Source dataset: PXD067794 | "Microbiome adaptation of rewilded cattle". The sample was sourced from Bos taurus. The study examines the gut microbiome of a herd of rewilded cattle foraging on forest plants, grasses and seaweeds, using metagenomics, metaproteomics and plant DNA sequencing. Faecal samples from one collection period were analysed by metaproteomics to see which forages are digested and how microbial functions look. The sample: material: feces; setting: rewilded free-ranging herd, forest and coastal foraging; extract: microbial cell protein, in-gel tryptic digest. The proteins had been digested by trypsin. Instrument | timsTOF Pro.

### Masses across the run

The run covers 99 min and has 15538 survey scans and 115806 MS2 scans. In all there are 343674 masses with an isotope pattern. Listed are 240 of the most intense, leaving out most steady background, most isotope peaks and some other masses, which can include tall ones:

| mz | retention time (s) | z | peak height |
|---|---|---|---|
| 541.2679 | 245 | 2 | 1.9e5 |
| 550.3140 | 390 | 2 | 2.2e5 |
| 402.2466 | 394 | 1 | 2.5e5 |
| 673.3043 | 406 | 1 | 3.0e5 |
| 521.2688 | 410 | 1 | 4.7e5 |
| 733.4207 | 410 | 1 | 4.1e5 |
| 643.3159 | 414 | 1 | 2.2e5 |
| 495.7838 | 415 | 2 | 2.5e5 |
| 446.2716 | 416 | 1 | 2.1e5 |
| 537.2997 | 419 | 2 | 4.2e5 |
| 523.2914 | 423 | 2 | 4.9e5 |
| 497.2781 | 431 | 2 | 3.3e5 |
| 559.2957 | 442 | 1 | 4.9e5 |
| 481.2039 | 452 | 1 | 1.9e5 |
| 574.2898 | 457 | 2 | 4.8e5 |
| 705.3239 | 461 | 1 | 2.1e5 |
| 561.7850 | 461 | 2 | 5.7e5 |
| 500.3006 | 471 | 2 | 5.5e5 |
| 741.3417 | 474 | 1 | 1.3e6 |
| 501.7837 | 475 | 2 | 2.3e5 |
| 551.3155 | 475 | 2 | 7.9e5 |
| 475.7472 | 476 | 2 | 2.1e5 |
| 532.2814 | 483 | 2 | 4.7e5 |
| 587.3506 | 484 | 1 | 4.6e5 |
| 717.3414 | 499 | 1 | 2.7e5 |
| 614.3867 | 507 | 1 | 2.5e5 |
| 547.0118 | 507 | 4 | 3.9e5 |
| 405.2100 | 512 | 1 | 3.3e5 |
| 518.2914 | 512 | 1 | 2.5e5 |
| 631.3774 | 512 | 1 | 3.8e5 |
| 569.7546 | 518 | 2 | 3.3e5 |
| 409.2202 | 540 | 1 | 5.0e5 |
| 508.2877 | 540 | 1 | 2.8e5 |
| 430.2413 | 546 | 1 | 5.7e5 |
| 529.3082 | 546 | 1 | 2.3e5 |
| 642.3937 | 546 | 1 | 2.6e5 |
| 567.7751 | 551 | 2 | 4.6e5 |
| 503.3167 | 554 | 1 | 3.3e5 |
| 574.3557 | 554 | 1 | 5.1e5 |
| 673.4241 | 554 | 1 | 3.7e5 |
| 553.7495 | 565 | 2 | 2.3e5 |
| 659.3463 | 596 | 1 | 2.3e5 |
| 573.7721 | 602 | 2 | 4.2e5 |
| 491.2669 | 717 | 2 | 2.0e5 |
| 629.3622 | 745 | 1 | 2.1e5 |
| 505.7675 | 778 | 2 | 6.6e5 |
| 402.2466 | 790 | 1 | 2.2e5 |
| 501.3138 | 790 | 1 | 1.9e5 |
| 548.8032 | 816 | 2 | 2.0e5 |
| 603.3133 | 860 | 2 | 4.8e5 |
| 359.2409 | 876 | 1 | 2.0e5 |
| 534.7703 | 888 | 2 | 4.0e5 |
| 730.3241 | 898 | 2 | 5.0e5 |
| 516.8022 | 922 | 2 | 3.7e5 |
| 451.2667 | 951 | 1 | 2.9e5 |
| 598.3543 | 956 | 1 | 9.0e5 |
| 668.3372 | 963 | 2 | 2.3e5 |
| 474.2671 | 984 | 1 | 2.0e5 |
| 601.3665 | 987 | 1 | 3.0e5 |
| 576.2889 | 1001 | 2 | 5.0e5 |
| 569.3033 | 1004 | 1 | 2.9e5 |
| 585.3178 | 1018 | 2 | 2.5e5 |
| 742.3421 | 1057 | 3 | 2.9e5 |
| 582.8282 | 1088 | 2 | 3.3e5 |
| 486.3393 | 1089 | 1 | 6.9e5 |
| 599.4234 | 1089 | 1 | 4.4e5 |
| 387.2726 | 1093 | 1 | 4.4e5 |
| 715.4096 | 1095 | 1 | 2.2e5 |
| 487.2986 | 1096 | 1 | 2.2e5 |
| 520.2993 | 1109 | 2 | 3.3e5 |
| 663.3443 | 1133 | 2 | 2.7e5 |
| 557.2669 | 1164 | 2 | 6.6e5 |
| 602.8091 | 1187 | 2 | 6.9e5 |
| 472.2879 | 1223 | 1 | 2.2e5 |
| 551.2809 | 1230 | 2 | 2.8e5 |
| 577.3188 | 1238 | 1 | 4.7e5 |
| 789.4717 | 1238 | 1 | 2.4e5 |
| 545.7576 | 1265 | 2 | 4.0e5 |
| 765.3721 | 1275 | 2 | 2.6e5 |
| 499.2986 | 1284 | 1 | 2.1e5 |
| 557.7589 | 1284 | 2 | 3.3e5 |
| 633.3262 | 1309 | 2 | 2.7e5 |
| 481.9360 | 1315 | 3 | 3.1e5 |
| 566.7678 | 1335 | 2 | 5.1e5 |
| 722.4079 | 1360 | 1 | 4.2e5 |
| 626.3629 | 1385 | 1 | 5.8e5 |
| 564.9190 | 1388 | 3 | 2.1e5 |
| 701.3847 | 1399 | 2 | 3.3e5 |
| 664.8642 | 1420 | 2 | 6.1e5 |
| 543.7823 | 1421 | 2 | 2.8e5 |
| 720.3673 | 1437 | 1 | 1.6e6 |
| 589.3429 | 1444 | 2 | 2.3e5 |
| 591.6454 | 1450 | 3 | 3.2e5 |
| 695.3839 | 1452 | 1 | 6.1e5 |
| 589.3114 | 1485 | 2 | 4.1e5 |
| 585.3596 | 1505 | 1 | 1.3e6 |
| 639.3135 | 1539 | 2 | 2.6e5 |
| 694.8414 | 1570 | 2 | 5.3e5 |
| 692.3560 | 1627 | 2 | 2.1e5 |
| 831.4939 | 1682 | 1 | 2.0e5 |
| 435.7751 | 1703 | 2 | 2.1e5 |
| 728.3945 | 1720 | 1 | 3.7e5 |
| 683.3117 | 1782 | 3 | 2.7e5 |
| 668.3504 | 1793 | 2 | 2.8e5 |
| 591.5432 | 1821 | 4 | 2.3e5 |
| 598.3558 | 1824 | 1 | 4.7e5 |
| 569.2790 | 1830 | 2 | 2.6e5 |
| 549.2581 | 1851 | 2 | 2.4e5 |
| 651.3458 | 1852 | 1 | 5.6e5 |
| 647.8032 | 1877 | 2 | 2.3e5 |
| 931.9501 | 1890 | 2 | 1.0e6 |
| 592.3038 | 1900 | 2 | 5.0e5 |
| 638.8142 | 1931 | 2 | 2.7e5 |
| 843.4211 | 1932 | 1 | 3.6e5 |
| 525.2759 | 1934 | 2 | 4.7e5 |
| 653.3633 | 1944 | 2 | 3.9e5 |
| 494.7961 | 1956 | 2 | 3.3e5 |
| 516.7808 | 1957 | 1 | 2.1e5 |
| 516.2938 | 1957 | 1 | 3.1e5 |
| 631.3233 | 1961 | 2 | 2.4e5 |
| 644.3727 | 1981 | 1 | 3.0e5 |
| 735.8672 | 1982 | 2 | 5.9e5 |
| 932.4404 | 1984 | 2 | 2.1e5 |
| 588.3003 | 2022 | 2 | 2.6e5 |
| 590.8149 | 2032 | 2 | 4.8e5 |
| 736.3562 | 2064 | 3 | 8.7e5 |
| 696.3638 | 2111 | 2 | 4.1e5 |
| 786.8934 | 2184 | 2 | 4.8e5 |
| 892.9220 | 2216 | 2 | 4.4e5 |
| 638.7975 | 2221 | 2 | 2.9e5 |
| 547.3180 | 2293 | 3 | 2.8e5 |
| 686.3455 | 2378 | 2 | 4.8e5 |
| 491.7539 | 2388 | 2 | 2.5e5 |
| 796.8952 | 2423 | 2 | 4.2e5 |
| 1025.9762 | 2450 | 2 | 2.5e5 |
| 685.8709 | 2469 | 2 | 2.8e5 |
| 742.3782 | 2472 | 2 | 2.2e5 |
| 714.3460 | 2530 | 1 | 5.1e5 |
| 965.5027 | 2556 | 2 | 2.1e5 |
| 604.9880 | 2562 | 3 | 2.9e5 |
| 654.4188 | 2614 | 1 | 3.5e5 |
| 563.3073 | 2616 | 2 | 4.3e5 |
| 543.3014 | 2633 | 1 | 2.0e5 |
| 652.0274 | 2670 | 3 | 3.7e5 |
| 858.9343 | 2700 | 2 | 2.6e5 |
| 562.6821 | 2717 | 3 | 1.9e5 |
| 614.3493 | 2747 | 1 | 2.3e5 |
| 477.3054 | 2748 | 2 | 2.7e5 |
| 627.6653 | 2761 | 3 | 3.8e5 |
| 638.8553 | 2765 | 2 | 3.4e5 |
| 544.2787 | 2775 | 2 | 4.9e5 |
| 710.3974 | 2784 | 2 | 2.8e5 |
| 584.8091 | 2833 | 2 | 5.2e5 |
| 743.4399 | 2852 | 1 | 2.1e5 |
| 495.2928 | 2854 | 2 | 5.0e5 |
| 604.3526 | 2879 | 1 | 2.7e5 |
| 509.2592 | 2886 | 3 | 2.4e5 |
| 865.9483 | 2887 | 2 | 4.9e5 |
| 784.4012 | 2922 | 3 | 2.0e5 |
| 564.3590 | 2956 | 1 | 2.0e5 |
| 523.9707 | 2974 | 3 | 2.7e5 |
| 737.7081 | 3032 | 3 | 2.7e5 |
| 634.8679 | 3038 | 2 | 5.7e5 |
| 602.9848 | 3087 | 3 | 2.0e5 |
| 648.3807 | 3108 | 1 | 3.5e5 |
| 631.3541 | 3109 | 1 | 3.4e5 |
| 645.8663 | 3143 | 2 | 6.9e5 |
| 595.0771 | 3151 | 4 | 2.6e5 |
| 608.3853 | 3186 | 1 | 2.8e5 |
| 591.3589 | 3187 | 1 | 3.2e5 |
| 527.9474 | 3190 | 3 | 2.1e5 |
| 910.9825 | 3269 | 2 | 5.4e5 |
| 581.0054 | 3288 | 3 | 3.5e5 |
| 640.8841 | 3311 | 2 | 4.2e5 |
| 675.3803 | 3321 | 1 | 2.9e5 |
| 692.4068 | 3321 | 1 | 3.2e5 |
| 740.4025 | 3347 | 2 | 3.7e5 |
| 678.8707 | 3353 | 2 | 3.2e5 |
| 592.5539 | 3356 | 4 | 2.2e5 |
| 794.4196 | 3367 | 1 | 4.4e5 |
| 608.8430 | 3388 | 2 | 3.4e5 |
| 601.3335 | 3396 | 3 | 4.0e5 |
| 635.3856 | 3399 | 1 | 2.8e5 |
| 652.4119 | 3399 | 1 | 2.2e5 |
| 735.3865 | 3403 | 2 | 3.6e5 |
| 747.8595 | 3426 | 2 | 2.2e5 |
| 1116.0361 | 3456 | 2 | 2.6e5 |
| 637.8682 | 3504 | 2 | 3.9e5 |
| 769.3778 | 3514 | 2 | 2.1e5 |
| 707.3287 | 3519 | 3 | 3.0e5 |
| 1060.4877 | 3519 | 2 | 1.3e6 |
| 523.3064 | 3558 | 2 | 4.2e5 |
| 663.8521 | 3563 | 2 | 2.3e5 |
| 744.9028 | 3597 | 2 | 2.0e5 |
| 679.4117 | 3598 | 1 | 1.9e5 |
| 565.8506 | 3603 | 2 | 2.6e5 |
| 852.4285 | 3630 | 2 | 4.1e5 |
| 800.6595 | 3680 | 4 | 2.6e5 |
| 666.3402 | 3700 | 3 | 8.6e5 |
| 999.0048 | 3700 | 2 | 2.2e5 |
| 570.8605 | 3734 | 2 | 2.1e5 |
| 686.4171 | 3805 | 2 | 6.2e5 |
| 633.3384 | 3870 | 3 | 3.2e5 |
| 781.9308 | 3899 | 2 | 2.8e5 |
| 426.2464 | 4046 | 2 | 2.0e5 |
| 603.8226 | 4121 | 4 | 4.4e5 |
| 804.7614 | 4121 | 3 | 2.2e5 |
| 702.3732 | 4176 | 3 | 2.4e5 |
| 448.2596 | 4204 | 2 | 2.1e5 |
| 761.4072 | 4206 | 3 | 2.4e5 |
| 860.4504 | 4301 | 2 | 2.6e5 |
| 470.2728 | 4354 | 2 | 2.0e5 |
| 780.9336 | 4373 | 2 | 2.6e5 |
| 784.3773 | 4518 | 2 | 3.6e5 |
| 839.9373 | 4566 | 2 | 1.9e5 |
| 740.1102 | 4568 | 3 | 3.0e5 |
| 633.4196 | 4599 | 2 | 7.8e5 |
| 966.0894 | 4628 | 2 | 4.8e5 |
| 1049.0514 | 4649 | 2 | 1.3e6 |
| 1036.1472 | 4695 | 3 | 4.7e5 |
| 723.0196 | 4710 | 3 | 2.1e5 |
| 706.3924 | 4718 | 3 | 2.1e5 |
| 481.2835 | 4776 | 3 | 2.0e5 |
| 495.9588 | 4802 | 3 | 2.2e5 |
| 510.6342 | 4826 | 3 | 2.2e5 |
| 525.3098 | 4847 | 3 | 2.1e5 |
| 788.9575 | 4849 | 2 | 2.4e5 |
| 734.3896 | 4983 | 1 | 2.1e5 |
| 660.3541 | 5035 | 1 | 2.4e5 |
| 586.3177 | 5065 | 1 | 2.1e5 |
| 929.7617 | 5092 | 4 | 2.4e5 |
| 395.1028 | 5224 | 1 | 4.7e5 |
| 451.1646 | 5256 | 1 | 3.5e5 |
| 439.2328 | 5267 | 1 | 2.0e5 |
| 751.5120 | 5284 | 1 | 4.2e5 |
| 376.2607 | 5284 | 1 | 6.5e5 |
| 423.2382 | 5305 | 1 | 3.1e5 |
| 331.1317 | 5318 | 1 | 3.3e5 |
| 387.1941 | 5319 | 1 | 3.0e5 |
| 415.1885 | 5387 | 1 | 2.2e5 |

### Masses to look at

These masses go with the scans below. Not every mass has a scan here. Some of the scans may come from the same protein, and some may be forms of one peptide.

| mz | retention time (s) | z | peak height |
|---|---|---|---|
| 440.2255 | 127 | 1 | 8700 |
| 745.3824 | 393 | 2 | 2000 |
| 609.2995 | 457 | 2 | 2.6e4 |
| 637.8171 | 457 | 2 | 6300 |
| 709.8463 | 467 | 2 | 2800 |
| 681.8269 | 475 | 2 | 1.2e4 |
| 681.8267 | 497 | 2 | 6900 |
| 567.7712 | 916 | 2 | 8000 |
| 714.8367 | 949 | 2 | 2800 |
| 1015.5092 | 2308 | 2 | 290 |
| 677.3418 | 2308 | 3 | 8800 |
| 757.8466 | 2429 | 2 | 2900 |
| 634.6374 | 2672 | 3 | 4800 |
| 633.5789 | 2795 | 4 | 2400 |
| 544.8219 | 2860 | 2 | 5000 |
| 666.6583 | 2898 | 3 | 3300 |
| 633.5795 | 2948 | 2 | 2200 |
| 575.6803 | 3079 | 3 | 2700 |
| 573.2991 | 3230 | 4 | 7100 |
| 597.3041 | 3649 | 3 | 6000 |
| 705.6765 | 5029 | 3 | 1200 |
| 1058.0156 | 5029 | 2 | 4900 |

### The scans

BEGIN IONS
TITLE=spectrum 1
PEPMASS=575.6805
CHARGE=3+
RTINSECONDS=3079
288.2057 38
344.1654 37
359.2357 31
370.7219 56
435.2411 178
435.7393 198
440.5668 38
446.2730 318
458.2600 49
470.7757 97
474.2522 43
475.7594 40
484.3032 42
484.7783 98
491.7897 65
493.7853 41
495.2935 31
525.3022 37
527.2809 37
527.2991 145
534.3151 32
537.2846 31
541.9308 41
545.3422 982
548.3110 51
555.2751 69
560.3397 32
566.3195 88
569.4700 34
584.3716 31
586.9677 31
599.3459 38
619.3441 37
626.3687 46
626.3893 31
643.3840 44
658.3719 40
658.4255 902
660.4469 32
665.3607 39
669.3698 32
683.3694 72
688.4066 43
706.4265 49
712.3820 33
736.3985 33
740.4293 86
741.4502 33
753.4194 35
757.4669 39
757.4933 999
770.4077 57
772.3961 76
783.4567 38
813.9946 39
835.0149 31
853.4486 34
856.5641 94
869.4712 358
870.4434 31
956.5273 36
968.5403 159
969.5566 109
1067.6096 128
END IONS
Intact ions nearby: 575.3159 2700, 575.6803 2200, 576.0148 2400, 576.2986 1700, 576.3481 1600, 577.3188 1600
Proposed peptides:
1. VSKPTLNEVVIVSAIR, probability 0.99
Marked peaks: 288.2057 y2+ | 359.2357 y3+ | 446.2730 y4+ | 545.3422 y5+ | 658.4255 y6+ | 757.4933 y7+ | 856.5641 y8+ | 626.3893 b6+ | 740.4293 b7+ | 370.7219 b7++ | 869.4712 b8+ | 435.2411 b8++ | 968.5403 b9+ | 484.7783 b9++ | 1067.6096 b10+ | 534.3151 b10++ | 484.3032 y9-H2O++ | 495.2935 b5-H2O+ | 525.3022 b10-H2O++ | 555.2751 int PTLNE | 435.7393 b8++ isotope

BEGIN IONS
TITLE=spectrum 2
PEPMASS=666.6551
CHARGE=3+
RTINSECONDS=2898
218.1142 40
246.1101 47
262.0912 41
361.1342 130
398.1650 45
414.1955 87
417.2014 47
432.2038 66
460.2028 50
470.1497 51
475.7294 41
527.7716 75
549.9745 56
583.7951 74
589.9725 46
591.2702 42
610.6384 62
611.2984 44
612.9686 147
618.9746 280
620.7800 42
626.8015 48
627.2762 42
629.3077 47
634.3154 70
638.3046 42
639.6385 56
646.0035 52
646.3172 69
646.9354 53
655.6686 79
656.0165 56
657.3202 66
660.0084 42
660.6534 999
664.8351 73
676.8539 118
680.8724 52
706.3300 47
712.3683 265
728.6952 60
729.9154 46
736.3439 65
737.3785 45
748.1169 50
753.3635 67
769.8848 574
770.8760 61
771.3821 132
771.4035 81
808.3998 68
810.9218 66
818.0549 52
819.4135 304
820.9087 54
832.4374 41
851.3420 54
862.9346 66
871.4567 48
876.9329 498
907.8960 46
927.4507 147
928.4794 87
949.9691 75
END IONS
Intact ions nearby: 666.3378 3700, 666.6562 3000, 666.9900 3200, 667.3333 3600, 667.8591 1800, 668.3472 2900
Proposed peptides:
1. SGTDVDAANLRETFM[Oxidation]NLK, probability 0.90
Marked peaks: 527.7716 y8++ | 676.8539 y11++ | 712.3683 y12++ | 769.8848 y13++ | 819.4135 y14++ | 876.9329 y15++ | 927.4507 y16++ | 246.1101 b3+ | 361.1342 b4+ | 460.2028 b5+ | 218.1142 a3+ | 660.6534 precursor-H2O+++

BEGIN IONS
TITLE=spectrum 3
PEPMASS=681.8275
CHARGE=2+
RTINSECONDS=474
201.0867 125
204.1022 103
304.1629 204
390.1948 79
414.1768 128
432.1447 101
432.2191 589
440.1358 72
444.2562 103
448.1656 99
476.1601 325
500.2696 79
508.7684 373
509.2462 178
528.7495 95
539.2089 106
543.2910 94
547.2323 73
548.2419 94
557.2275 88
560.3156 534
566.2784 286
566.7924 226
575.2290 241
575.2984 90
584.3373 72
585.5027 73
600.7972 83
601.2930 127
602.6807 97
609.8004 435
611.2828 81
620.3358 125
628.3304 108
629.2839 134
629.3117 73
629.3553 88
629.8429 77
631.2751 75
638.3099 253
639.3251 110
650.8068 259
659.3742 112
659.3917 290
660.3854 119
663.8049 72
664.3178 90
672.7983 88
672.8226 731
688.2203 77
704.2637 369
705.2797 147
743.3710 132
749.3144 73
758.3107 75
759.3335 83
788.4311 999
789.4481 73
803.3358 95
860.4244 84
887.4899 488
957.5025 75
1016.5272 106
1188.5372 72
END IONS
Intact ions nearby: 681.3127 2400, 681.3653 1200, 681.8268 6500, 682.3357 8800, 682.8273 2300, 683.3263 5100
Proposed peptides:
1. SGSDEVQ[Deamidated]VKQER, probability 0.99
Marked peaks: 304.1629 y2+ | 432.2191 y3+ | 560.3156 y4+ | 659.3917 y5+ | 788.4311 y6+ | 887.4899 y7+ | 444.2562 y7++ | 1016.5272 y8+ | 508.7684 y8++ | 566.2784 y9++ | 609.8004 y10++ | 638.3099 y11++ | 476.1601 b5+ | 575.2290 b6+ | 704.2637 b7+ | 803.3358 b8+ | 1188.5372 b11+ | 543.2910 y4-NH3+ | 600.7972 y10-H2O++ | 601.2930 y10-NH3++ | 629.3117 y11-H2O++ | 557.2275 b6-H2O+ | 448.1656 a5+ | 547.2323 a6+ | 672.8226 precursor-H2O++

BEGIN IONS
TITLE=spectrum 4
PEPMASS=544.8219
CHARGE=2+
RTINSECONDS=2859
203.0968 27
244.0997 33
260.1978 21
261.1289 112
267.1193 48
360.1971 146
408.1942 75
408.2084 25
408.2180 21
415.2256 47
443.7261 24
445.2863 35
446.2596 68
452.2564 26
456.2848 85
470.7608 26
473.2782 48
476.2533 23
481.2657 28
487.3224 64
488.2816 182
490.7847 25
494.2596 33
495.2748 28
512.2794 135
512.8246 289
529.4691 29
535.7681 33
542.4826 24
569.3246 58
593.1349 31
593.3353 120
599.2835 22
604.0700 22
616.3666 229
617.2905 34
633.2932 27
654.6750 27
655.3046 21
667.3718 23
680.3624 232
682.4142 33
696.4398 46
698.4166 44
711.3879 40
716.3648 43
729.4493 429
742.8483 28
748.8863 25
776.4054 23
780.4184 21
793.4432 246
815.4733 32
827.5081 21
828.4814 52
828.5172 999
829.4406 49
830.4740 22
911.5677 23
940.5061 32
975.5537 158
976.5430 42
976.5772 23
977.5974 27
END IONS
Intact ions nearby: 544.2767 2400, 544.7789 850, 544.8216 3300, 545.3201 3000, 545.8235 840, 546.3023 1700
Proposed peptides:
1. IM[Oxidation]VIENIIK, probability 0.99
Marked peaks: 260.1978 y2+ | 487.3224 y4+ | 616.3666 y5+ | 729.4493 y6+ | 828.5172 y7+ | 975.5537 y8+ | 488.2816 y8++ | 261.1289 b2+ | 360.1971 b3+ | 473.2782 b4+ | 716.3648 b6+ | 829.4406 b7+ | 456.2848 y8-CH4SO++ | 445.2863 a4+ | 512.8246 precursor-CH4SO++

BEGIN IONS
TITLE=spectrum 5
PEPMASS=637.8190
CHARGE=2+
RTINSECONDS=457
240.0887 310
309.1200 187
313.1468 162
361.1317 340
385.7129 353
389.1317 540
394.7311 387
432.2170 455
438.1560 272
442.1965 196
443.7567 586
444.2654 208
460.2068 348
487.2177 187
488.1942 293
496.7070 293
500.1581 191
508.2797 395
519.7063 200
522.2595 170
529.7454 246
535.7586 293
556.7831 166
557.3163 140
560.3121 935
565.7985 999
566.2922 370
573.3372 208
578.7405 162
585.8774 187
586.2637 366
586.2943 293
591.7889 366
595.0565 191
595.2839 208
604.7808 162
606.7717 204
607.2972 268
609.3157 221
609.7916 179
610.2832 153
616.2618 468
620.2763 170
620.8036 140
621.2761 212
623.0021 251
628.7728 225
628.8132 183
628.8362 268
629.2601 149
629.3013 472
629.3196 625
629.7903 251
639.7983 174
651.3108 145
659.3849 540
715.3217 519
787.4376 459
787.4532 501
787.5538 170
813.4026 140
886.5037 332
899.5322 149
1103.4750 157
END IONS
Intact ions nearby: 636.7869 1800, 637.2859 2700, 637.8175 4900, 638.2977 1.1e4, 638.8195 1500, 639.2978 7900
Relative to scan 3, this peptide measures about 88.02 Da lighter. Recurring here: scan 3's y3+, y4+ and y5+. Shifted by that mass, divided by the ion's charge: scan 3's b7+ to 616.2618 (b6+ here), b8+ to 715.3217 (b7+ here), y10++ to 565.7985 (y9++ here).
Proposed peptides:
1. GSDEVQVKQER, probability 0.99
Marked peaks: 432.2170 y3+ | 560.3121 y4+ | 659.3849 y5+ | 787.4376 y6+ | 886.5037 y7+ | 443.7567 y7++ | 508.2797 y8++ | 565.7985 y9++ | 609.3157 y10++ | 389.1317 b4+ | 488.1942 b5+ | 616.2618 b6+ | 715.3217 b7+ | 385.7129 y6-NH3++ | 556.7831 y9-H2O++ | 361.1317 a4+ | 628.8132 precursor-H2O++ | 629.3013 precursor-NH3++

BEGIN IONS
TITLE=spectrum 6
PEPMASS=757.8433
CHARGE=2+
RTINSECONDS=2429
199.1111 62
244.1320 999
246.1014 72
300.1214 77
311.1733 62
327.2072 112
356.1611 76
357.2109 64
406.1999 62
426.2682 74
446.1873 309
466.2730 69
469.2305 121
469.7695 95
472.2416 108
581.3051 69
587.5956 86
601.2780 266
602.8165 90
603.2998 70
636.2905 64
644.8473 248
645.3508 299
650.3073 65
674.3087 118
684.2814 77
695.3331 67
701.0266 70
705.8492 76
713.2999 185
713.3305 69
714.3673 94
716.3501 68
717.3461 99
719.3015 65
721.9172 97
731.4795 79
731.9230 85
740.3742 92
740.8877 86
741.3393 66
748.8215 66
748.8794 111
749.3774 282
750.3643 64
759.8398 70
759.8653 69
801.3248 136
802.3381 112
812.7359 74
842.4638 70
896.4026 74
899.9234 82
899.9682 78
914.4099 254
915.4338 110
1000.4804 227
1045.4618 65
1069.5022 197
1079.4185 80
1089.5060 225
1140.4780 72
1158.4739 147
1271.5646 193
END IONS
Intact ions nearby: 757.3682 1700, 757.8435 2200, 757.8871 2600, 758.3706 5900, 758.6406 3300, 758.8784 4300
Proposed peptides:
1. TSEQPEEIEDLPQ, probability 0.99
Marked peaks: 244.1320 y2+ | 357.2109 y3+ | 472.2416 y4+ | 601.2780 y5+ | 714.3673 y6+ | 1069.5022 y9+ | 446.1873 b4+ | 801.3248 b7+ | 914.4099 b8+ | 1158.4739 b10+ | 1271.5646 b11+ | 300.1214 b3-H2O+ | 896.4026 b8-H2O+ | 1140.4780 b10-H2O+ | 469.2305 int PEEI | 713.2999 int PEEIED

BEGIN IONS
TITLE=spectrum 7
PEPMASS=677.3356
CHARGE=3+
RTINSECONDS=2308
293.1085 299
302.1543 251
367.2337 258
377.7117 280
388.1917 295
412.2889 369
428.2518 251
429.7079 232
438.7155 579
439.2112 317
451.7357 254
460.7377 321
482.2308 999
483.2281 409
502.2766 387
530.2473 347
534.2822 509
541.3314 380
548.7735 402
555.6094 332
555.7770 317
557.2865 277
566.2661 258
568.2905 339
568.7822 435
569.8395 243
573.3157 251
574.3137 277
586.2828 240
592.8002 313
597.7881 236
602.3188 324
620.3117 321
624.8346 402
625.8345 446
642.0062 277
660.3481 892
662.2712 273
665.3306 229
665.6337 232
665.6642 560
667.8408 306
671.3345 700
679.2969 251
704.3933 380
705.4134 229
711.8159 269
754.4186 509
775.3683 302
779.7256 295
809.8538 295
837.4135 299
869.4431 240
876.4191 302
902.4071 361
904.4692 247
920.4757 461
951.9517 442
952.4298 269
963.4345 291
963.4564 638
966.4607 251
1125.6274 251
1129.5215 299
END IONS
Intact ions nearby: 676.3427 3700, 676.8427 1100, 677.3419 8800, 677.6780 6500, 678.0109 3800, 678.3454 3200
Proposed peptides:
1. KVAIEYESFSTDSAFHAK, probability 0.99
Marked peaks: 502.2766 y4+ | 573.3157 y5+ | 660.3481 y6+ | 775.3683 y7+ | 388.1917 y7++ | 876.4191 y8+ | 438.7155 y8++ | 963.4564 y9+ | 482.2308 y9++ | 809.8538 y14++ | 412.2889 b4+ | 541.3314 b5+ | 704.3933 b6+ | 920.4757 b8+ | 460.7377 b8++ | 534.2822 b9++ | 429.7079 y8-H2O++ | 451.7357 b8-H2O++ | 568.7822 b10-H2O++ | 671.3345 precursor-H2O+++

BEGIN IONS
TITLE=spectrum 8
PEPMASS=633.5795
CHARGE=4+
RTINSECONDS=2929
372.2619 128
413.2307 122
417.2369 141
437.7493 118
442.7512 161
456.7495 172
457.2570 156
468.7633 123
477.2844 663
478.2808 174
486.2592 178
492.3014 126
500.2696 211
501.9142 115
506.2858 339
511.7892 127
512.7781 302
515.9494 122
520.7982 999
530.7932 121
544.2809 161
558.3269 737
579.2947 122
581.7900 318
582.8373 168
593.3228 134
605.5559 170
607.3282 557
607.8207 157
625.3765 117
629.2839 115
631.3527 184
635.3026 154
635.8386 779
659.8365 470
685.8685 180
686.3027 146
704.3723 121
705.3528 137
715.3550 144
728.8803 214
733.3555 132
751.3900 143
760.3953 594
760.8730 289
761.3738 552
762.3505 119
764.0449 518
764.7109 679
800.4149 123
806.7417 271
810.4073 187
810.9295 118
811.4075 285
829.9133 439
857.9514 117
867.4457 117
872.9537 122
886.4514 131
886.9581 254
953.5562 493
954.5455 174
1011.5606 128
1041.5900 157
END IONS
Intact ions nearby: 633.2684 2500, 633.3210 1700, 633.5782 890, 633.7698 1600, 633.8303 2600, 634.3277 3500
Proposed peptides: unknown

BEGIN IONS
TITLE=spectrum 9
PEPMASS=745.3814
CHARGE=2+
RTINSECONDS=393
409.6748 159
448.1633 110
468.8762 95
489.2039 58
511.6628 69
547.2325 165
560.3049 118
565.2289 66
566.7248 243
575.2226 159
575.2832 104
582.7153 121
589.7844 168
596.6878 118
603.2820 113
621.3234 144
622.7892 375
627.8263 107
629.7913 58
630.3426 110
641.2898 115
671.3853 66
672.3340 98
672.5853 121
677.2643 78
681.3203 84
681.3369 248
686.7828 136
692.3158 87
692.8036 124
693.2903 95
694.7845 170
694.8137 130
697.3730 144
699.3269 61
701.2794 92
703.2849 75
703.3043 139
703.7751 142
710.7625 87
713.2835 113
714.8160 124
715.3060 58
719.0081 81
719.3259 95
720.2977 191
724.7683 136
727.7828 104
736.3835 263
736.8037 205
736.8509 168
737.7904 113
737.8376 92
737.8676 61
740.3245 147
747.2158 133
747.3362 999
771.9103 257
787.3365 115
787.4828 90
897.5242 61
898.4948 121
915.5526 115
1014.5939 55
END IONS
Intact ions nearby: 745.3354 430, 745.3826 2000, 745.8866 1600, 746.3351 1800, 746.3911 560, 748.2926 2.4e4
Relative to scan 3, this peptide measures about 127.11 Da heavier. Shared peaks include that scan's b6+. Shifted by that mass: that scan's y6+ to 915.5526 (y7+ here), y7+ to 1014.5939 (y8+ here).
Proposed peptides:
1. SGSDEVQVKQERK, probability 0.90
Marked peaks: 560.3049 y4+ | 787.4828 y6+ | 915.5526 y7+ | 1014.5939 y8+ | 575.2226 b6+ | 703.2849 b7+ | 672.3340 b12++ | 671.3853 y5-NH3+ | 897.5242 y7-H2O+ | 898.4948 y7-NH3+ | 621.3234 y10-NH3++ | 547.2325 a6+ | 736.3835 precursor-H2O++

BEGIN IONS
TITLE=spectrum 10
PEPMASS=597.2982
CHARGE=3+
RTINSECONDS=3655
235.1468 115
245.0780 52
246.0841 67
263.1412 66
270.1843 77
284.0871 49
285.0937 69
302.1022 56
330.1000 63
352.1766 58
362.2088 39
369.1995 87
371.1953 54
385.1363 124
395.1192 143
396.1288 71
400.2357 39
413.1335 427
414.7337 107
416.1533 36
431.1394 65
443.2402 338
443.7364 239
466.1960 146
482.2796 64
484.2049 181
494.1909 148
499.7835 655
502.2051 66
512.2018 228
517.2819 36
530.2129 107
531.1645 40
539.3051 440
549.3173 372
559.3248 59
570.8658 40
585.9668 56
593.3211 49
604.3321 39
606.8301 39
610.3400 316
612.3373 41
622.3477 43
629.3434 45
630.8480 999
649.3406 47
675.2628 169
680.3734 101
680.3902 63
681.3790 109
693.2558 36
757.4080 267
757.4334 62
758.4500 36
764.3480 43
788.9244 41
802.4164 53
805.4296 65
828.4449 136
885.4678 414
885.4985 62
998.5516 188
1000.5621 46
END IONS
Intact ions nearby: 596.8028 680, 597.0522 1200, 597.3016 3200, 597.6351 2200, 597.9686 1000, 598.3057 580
Proposed peptides:
1. EGDEVYVLGAFAGLHGR, probability 0.99
Marked peaks: 369.1995 y3+ | 482.2796 y4+ | 539.3051 y5+ | 610.3400 y6+ | 757.4080 y7+ | 828.4449 y8+ | 414.7337 y8++ | 885.4678 y9+ | 443.2402 y9++ | 998.5516 y10+ | 499.7835 y10++ | 549.3173 y11++ | 630.8480 y12++ | 680.3734 y13++ | 802.4164 y15++ | 302.1022 b3+ | 431.1394 b4+ | 530.2129 b5+ | 352.1766 y3-NH3+ | 593.3211 y6-NH3+ | 284.0871 b3-H2O+ | 413.1335 b4-H2O+ | 512.2018 b5-H2O+ | 675.2628 b6-H2O+ | 245.0780 int DE | 263.1412 int VY | 362.2088 int VYV

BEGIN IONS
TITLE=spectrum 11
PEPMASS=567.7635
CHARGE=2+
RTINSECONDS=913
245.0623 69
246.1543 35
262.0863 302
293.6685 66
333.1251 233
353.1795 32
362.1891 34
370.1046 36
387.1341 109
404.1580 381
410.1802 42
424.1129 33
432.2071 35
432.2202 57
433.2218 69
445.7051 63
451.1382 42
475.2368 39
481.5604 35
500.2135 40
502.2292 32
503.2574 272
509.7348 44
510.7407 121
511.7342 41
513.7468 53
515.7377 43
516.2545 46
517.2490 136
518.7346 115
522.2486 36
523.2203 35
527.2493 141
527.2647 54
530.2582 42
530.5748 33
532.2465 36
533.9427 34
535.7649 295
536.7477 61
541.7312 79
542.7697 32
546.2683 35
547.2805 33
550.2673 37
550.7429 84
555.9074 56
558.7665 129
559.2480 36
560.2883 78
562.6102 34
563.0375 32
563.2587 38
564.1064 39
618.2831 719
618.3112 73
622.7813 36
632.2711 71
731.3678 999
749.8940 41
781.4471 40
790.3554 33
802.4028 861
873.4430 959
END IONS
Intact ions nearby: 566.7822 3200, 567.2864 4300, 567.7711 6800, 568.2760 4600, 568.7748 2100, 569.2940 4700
Proposed peptides:
1. NM[Oxidation]AALDAADRA, probability 0.99
Marked peaks: 246.1543 y2+ | 432.2202 y4+ | 503.2574 y5+ | 618.2831 y6+ | 731.3678 y7+ | 802.4028 y8+ | 873.4430 y9+ | 510.7407 y10++ | 262.0863 b2+ | 333.1251 b3+ | 404.1580 b4+ | 517.2490 b5+ | 632.2711 b6+ | 502.2292 y10-NH3++ | 245.0623 b2-NH3+ | 387.1341 b4-NH3+ | 500.2135 b5-NH3+ | 535.7649 precursor-CH4SO++ | 558.7665 precursor-H2O++ | 559.2480 precursor-NH3++

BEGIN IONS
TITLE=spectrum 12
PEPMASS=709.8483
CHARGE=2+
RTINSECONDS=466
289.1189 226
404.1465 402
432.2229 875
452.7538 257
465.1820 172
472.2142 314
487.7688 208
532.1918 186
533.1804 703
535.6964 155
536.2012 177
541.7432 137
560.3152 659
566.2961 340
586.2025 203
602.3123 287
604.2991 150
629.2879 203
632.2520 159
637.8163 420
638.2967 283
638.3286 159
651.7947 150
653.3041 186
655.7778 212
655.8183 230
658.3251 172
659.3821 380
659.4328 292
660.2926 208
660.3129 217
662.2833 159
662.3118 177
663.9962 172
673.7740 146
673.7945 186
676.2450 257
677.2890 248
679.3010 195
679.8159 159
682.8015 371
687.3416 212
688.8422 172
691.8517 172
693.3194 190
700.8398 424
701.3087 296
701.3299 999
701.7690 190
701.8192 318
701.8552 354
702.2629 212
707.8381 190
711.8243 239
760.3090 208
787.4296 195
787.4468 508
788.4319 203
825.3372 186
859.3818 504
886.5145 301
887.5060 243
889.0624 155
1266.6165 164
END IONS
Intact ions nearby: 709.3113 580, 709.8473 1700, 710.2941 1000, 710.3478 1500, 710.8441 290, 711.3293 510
Compared with scan 3, the neutral mass is about 56.04 Da heavier. Recurring here: that scan's y3+, y4+ and y5+. Shifted by that mass, divided by the ion's charge: that scan's b7+ to 760.3090, b8+ to 859.3818, y10++ to 637.8163 (y11++ here).
Proposed peptides:
1. [Carbamidomethyl]-SGSDEVQVKQER, probability 0.70
2. something unlisted, probability 0.30
Marked peaks: 432.2229 y3+ | 560.3152 y4+ | 659.3821 y5+ | 787.4468 y6+ | 886.5145 y7+ | 637.8163 y11++ | 289.1189 b3+ | 404.1465 b4+ | 533.1804 b5+ | 632.2520 b6+ | 760.3090 b7+ | 859.3818 b8+ | 700.8398 precursor-H2O++ | 701.3299 precursor-NH3++

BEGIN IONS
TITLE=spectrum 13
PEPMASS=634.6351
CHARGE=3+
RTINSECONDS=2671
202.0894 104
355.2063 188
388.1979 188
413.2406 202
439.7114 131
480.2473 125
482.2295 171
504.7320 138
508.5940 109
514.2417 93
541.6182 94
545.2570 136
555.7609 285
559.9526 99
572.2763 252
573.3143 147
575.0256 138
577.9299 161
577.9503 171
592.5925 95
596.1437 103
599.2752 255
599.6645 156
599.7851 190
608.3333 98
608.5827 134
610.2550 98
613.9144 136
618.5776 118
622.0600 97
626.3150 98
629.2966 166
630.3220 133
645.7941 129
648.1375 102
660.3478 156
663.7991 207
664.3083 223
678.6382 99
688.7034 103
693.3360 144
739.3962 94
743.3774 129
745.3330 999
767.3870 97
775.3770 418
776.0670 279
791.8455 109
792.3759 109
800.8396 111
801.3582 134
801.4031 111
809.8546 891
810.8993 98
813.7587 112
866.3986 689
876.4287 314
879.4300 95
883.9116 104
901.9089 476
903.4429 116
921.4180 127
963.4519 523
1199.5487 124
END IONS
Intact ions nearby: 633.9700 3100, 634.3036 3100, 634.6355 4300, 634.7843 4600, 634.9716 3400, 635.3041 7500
Relative to scan 7, this peptide measures about 128.10 Da lighter. Shared peaks include that scan's y5+, y6+, y7+, y7++, y8+, y9+, y9++ and y14++. Shifted by that mass: scan 7's b5+ to 413.2406 (b4+ here), b8+ to 792.3759 (b7+ here).
Proposed peptides:
1. VAIEYESFSTDSAFHAK, probability 0.99
Marked peaks: 355.2063 y3+ | 573.3143 y5+ | 660.3478 y6+ | 775.3770 y7+ | 388.1979 y7++ | 876.4287 y8+ | 963.4519 y9+ | 482.2295 y9++ | 555.7609 y10++ | 599.2752 y11++ | 663.7991 y12++ | 745.3330 y13++ | 809.8546 y14++ | 866.3986 y15++ | 577.9299 y15+++ | 901.9089 y16++ | 413.2406 b4+ | 792.3759 b7+ | 800.8396 y14-H2O++ | 921.4180 b8-H2O+

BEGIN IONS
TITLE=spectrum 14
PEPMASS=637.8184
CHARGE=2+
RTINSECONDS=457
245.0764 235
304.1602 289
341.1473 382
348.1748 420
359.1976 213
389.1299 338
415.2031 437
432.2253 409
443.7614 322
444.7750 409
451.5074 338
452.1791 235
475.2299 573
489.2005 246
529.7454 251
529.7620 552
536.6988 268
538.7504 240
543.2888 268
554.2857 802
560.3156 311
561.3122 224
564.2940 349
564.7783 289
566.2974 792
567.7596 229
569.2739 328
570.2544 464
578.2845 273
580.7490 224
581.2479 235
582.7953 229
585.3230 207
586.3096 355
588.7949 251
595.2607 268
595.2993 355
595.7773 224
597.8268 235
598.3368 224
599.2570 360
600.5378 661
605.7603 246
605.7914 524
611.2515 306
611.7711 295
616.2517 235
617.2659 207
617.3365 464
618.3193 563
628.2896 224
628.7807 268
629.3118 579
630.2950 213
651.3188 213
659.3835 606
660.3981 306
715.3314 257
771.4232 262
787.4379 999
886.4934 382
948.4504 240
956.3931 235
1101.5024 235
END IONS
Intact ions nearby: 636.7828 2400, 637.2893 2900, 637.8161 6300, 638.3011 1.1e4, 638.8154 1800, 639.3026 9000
Same precursor as scan 5 and at about the same time. Recurring here: scan 5's b6+, b7+, y3+, y4+, y5+, y6+, y7+ and y7++.
Proposed peptides:
1. GSDEVQVKQER, probability 0.99
Marked peaks: 304.1602 y2+ | 432.2253 y3+ | 560.3156 y4+ | 659.3835 y5+ | 787.4379 y6+ | 886.4934 y7+ | 443.7614 y7++ | 389.1299 b4+ | 616.2517 b6+ | 715.3314 b7+ | 543.2888 y4-NH3+ | 629.3118 precursor-NH3++

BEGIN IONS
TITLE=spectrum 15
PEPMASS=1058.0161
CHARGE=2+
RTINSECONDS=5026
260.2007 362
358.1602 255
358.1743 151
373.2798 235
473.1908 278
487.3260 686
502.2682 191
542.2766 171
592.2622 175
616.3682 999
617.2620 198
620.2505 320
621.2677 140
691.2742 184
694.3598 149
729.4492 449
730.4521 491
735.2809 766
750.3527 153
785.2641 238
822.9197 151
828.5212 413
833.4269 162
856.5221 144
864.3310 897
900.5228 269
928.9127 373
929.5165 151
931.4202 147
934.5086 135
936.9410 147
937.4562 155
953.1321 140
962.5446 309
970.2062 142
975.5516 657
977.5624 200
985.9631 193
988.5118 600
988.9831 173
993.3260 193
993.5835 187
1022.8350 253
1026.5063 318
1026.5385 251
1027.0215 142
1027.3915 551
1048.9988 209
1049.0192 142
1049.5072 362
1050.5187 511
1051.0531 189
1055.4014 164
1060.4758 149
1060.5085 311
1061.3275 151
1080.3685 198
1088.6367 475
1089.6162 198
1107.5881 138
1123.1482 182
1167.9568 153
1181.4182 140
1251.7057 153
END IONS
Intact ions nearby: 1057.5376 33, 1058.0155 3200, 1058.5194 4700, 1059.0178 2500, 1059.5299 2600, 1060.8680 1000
Relative to scan 4, the neutral mass is about 1026.39 Da heavier. The peaks in common include scan 4's y2+, y4+, y5+, y6+, y7+ and y8+.
Proposed peptides:
1. LEDDFDEYIM[Oxidation]VIENIIK, probability 0.99
Marked peaks: 260.2007 y2+ | 373.2798 y3+ | 487.3260 y4+ | 616.3682 y5+ | 729.4492 y6+ | 828.5212 y7+ | 975.5516 y8+ | 1088.6367 y9+ | 1251.7057 y10+ | 936.9410 y15++ | 358.1602 b3+ | 473.1908 b4+ | 620.2505 b5+ | 735.2809 b6+ | 864.3310 b7+ | 1027.3915 b8+ | 592.2622 a5+ | 1048.9988 precursor-H2O++ | 1049.5072 precursor-NH3++

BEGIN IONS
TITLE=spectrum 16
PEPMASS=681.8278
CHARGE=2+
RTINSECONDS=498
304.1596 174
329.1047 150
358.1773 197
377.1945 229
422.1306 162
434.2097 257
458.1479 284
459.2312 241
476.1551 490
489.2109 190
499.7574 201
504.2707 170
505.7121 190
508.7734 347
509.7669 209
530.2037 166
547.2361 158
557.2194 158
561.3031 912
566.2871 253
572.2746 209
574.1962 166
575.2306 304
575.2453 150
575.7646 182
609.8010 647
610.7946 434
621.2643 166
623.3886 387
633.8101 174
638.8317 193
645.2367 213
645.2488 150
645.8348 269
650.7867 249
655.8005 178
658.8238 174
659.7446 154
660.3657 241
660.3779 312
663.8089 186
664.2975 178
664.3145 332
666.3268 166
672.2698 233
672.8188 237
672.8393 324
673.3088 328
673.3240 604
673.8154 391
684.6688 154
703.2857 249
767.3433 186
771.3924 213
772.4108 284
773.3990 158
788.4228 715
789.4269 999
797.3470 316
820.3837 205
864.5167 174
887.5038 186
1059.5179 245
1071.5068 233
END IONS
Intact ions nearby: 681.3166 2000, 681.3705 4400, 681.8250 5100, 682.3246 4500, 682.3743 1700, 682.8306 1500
Same precursor as scan 3 and at about the same time. A modification may sit on another residue here, which would move the fragments between the two sites. Shared peaks include that scan's b5+, b6+, y2+, y6+, y7+, y8++, y9++ and y10++.
Proposed peptides:
1. SGSDEVQVKQ[Deamidated]ER, probability 0.98
Marked peaks: 304.1596 y2+ | 561.3031 y4+ | 660.3657 y5+ | 788.4228 y6+ | 887.5038 y7+ | 508.7734 y8++ | 566.2871 y9++ | 609.8010 y10++ | 476.1551 b5+ | 575.2306 b6+ | 703.2857 b7+ | 771.3924 y6-NH3+ | 499.7574 y8-H2O++ | 329.1047 b4-H2O+ | 458.1479 b5-H2O+ | 557.2194 b6-H2O+ | 547.2361 a6+ | 672.8188 precursor-H2O++ | 673.3088 precursor-NH3++ | 673.8154 precursor-NH3++ isotope

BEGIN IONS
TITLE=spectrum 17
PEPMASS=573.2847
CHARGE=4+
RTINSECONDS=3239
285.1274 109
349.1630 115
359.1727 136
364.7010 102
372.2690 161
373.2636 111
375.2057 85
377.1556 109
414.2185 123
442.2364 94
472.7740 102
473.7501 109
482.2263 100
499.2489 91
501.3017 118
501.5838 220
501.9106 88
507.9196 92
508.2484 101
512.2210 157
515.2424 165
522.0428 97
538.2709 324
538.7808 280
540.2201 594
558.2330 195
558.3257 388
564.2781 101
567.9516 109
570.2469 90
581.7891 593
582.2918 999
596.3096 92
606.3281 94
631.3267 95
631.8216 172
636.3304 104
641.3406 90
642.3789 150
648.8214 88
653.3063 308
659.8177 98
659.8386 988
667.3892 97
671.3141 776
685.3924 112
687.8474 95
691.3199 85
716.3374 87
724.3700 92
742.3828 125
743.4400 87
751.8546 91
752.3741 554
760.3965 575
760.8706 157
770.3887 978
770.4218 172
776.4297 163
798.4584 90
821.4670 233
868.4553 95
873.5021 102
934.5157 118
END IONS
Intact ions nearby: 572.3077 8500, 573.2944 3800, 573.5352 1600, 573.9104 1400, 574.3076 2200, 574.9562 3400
Proposed peptides:
1. EGAHYLVW[Dioxidation]GVSSDLWGEKPK, probability 0.20
2. EGAHYLVWGVSSDLW[Dioxidation]GEKPK, probability 0.20
3. something unlisted, probability 0.60
Marked peaks under the best match: 501.3017 y4+ | 558.3257 y5+ | 760.8706 y13++ | 558.2330 b5+ | 671.3141 b6+ | 770.3887 b7+ | 659.8177 b12++ | 751.8546 y13-H2O++ | 377.1556 b4-H2O+ | 540.2201 b5-H2O+ | 653.3063 b6-H2O+ | 752.3741 b7-H2O+

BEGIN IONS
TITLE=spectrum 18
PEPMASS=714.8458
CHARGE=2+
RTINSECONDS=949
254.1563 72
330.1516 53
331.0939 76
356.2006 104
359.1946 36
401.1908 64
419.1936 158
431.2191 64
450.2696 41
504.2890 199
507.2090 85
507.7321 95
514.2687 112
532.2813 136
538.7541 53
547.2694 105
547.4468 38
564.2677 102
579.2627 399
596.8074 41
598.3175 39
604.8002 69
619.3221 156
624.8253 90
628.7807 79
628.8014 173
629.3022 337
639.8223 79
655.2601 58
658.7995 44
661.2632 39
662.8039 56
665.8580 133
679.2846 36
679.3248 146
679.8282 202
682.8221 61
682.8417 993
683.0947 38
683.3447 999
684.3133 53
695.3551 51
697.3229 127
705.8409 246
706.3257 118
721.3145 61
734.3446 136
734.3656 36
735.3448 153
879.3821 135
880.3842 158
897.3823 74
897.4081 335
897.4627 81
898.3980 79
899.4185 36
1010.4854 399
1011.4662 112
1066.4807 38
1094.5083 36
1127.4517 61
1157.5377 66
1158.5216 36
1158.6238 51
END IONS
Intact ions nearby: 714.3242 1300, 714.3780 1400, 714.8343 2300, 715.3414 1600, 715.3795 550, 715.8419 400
Proposed peptides:
1. ATVM[Oxidation]LYDDSNKR, probability 0.99
Marked peaks: 504.2890 y4+ | 619.3221 y5+ | 734.3446 y6+ | 897.4081 y7+ | 1010.4854 y8+ | 1157.5377 y9+ | 579.2627 y9++ | 628.8014 y10++ | 679.3248 y11++ | 419.1936 b4+ | 532.2813 b5+ | 695.3551 b6+ | 879.3821 y7-H2O+ | 880.3842 y7-NH3+ | 547.2694 y9-CH4SO++ | 401.1908 b4-H2O+ | 514.2687 b5-H2O+ | 682.8417 precursor-CH4SO++ | 705.8409 precursor-H2O++ | 706.3257 precursor-NH3++ | 507.2090 int LYDD | 679.8282 y11++ isotope | 683.3447 precursor-CH4SO++ isotope

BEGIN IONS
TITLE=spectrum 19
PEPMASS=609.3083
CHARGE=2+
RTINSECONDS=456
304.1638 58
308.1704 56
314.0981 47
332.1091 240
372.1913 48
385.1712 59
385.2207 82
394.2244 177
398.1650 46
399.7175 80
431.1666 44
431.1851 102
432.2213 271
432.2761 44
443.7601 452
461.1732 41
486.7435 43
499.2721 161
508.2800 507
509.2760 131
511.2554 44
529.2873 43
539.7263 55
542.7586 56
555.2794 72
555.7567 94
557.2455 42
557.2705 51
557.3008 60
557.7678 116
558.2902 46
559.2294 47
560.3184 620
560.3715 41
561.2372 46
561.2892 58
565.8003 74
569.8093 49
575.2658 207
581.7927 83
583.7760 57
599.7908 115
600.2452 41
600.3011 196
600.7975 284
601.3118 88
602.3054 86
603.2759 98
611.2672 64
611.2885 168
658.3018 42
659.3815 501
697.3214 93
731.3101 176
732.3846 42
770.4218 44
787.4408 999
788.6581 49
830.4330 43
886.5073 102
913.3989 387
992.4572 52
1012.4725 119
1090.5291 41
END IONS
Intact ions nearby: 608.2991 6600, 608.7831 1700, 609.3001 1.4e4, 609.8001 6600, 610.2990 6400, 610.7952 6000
Against scan 14, the neutral mass is about 57.02 Da lighter. The two peak together, so the shorter may have broken off the longer in the ion source. Recurring here: that scan's y2+, y3+, y4+, y5+, y6+, y7+ and y7++. Shifted by that mass: that scan's b4+ to 332.1091 (b3+ here), b6+ to 559.2294 (b5+ here), b7+ to 658.3018 (b6+ here).
Proposed peptides:
1. SDEVQVKQER, probability 0.99
Marked peaks: 304.1638 y2+ | 432.2213 y3+ | 560.3184 y4+ | 659.3815 y5+ | 787.4408 y6+ | 394.2244 y6++ | 886.5073 y7+ | 443.7601 y7++ | 508.2800 y8++ | 565.8003 y9++ | 332.1091 b3+ | 431.1851 b4+ | 559.2294 b5+ | 658.3018 b6+ | 770.4218 y6-NH3+ | 385.2207 y6-H2O++ | 499.2721 y8-H2O++ | 557.2705 y9-NH3++ | 314.0981 b3-H2O+ | 600.3011 precursor-H2O++ | 600.7975 precursor-NH3++

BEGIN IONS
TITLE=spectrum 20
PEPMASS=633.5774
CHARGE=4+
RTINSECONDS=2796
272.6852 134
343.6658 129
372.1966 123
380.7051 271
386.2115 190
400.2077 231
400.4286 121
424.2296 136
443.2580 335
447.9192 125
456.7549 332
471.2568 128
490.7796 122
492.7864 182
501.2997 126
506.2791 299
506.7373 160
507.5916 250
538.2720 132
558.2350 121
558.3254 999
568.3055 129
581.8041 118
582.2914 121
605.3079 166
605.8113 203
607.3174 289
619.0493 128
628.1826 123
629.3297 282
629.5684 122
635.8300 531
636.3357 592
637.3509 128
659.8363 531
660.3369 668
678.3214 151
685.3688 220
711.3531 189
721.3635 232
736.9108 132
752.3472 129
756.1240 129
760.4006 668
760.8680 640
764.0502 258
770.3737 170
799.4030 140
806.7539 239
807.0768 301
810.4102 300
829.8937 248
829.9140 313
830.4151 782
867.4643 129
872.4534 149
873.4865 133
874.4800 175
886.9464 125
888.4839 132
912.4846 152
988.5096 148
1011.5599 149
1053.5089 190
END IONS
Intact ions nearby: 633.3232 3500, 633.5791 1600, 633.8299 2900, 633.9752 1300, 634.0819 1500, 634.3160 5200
Proposed peptides:
1. LKEGAHYLVWGVSSDLW[Dioxidation]GEKPK, probability 0.20
2. LKEGAHYLVW[Dioxidation]GVSSDLWGEKPK, probability 0.15
3. something unlisted, probability 0.65
Marked peaks under the best match: 501.2997 y4+ | 558.3254 y5+ | 760.8680 y13++ | 507.5916 y13+++ | 810.4102 y14++ | 764.0502 y20+++ | 806.7539 y21+++ | 605.3079 y21++++ | 636.3357 b6+ | 799.4030 b7+ | 400.2077 b7++ | 912.4846 b8+ | 456.7549 b8++ | 1011.5599 b9+ | 506.2791 b9++ | 872.4534 y7-NH3+ | 752.3472 y13-NH3++ | 629.3297 precursor-NH3++++

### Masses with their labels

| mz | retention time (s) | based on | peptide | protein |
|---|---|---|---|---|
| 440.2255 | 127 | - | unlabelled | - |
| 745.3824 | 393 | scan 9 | SGSDEVQVKQERK | C3 |
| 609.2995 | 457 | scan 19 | SDEVQVKQER | C3 |
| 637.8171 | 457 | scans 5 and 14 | GSDEVQVKQER | C3 |
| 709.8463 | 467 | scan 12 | [Carbamidomethyl]-SGSDEVQVKQER (uncertain) | C3, if the peptide is right |
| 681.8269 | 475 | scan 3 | SGSDEVQ[Deamidated]VKQER | C3 |
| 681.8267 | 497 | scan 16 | SGSDEVQVKQ[Deamidated]ER | C3 |
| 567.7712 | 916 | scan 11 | NM[Oxidation]AALDAADRA | CDIPT |
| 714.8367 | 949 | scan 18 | ATVM[Oxidation]LYDDSNKR | VASP |
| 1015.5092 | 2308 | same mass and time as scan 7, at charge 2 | KVAIEYESFSTDSAFHAK | CASP3 |
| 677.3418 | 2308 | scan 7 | KVAIEYESFSTDSAFHAK | CASP3 |
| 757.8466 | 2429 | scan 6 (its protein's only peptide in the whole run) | TSEQPEEIEDLPQ | gpa (rests on one peptide) |
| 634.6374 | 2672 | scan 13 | VAIEYESFSTDSAFHAK | CASP3 |
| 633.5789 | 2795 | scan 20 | LKEGAHYLVWGVSSDLW[Dioxidation]GEKPK (only a guess) | C3, if the peptide is right |
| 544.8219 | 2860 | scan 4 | IM[Oxidation]VIENIIK | C3 |
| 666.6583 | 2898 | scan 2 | SGTDVDAANLRETFM[Oxidation]NLK | CASP3 |
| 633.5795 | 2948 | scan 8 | unlabelled | - |
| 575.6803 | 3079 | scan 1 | VSKPTLNEVVIVSAIR | ACAT1 |
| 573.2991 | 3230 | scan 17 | EGAHYLVW[Dioxidation]GVSSDLWGEKPK (only a guess) | C3, if the peptide is right |
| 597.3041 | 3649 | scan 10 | EGDEVYVLGAFAGLHGR | VNN2 |
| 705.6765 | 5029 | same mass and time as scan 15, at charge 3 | LEDDFDEYIM[Oxidation]VIENIIK | C3 |
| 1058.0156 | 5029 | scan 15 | LEDDFDEYIM[Oxidation]VIENIIK | C3 |

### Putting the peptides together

- Scans 2, 7 and 13: 3 peptides of Caspase-3 (CASP3, Q08DY9). These scans cover residues 65-82 and 242-259 of its 275 residues.
- Scans 3, 4, 5, 9, 14, 15, 16 and 19: 6 peptides of Complement C3 (C3, Q2UVX4). These scans cover residues 1552-1581 of its 1661 residues. Scans 12, 17 and 20 may belong here too.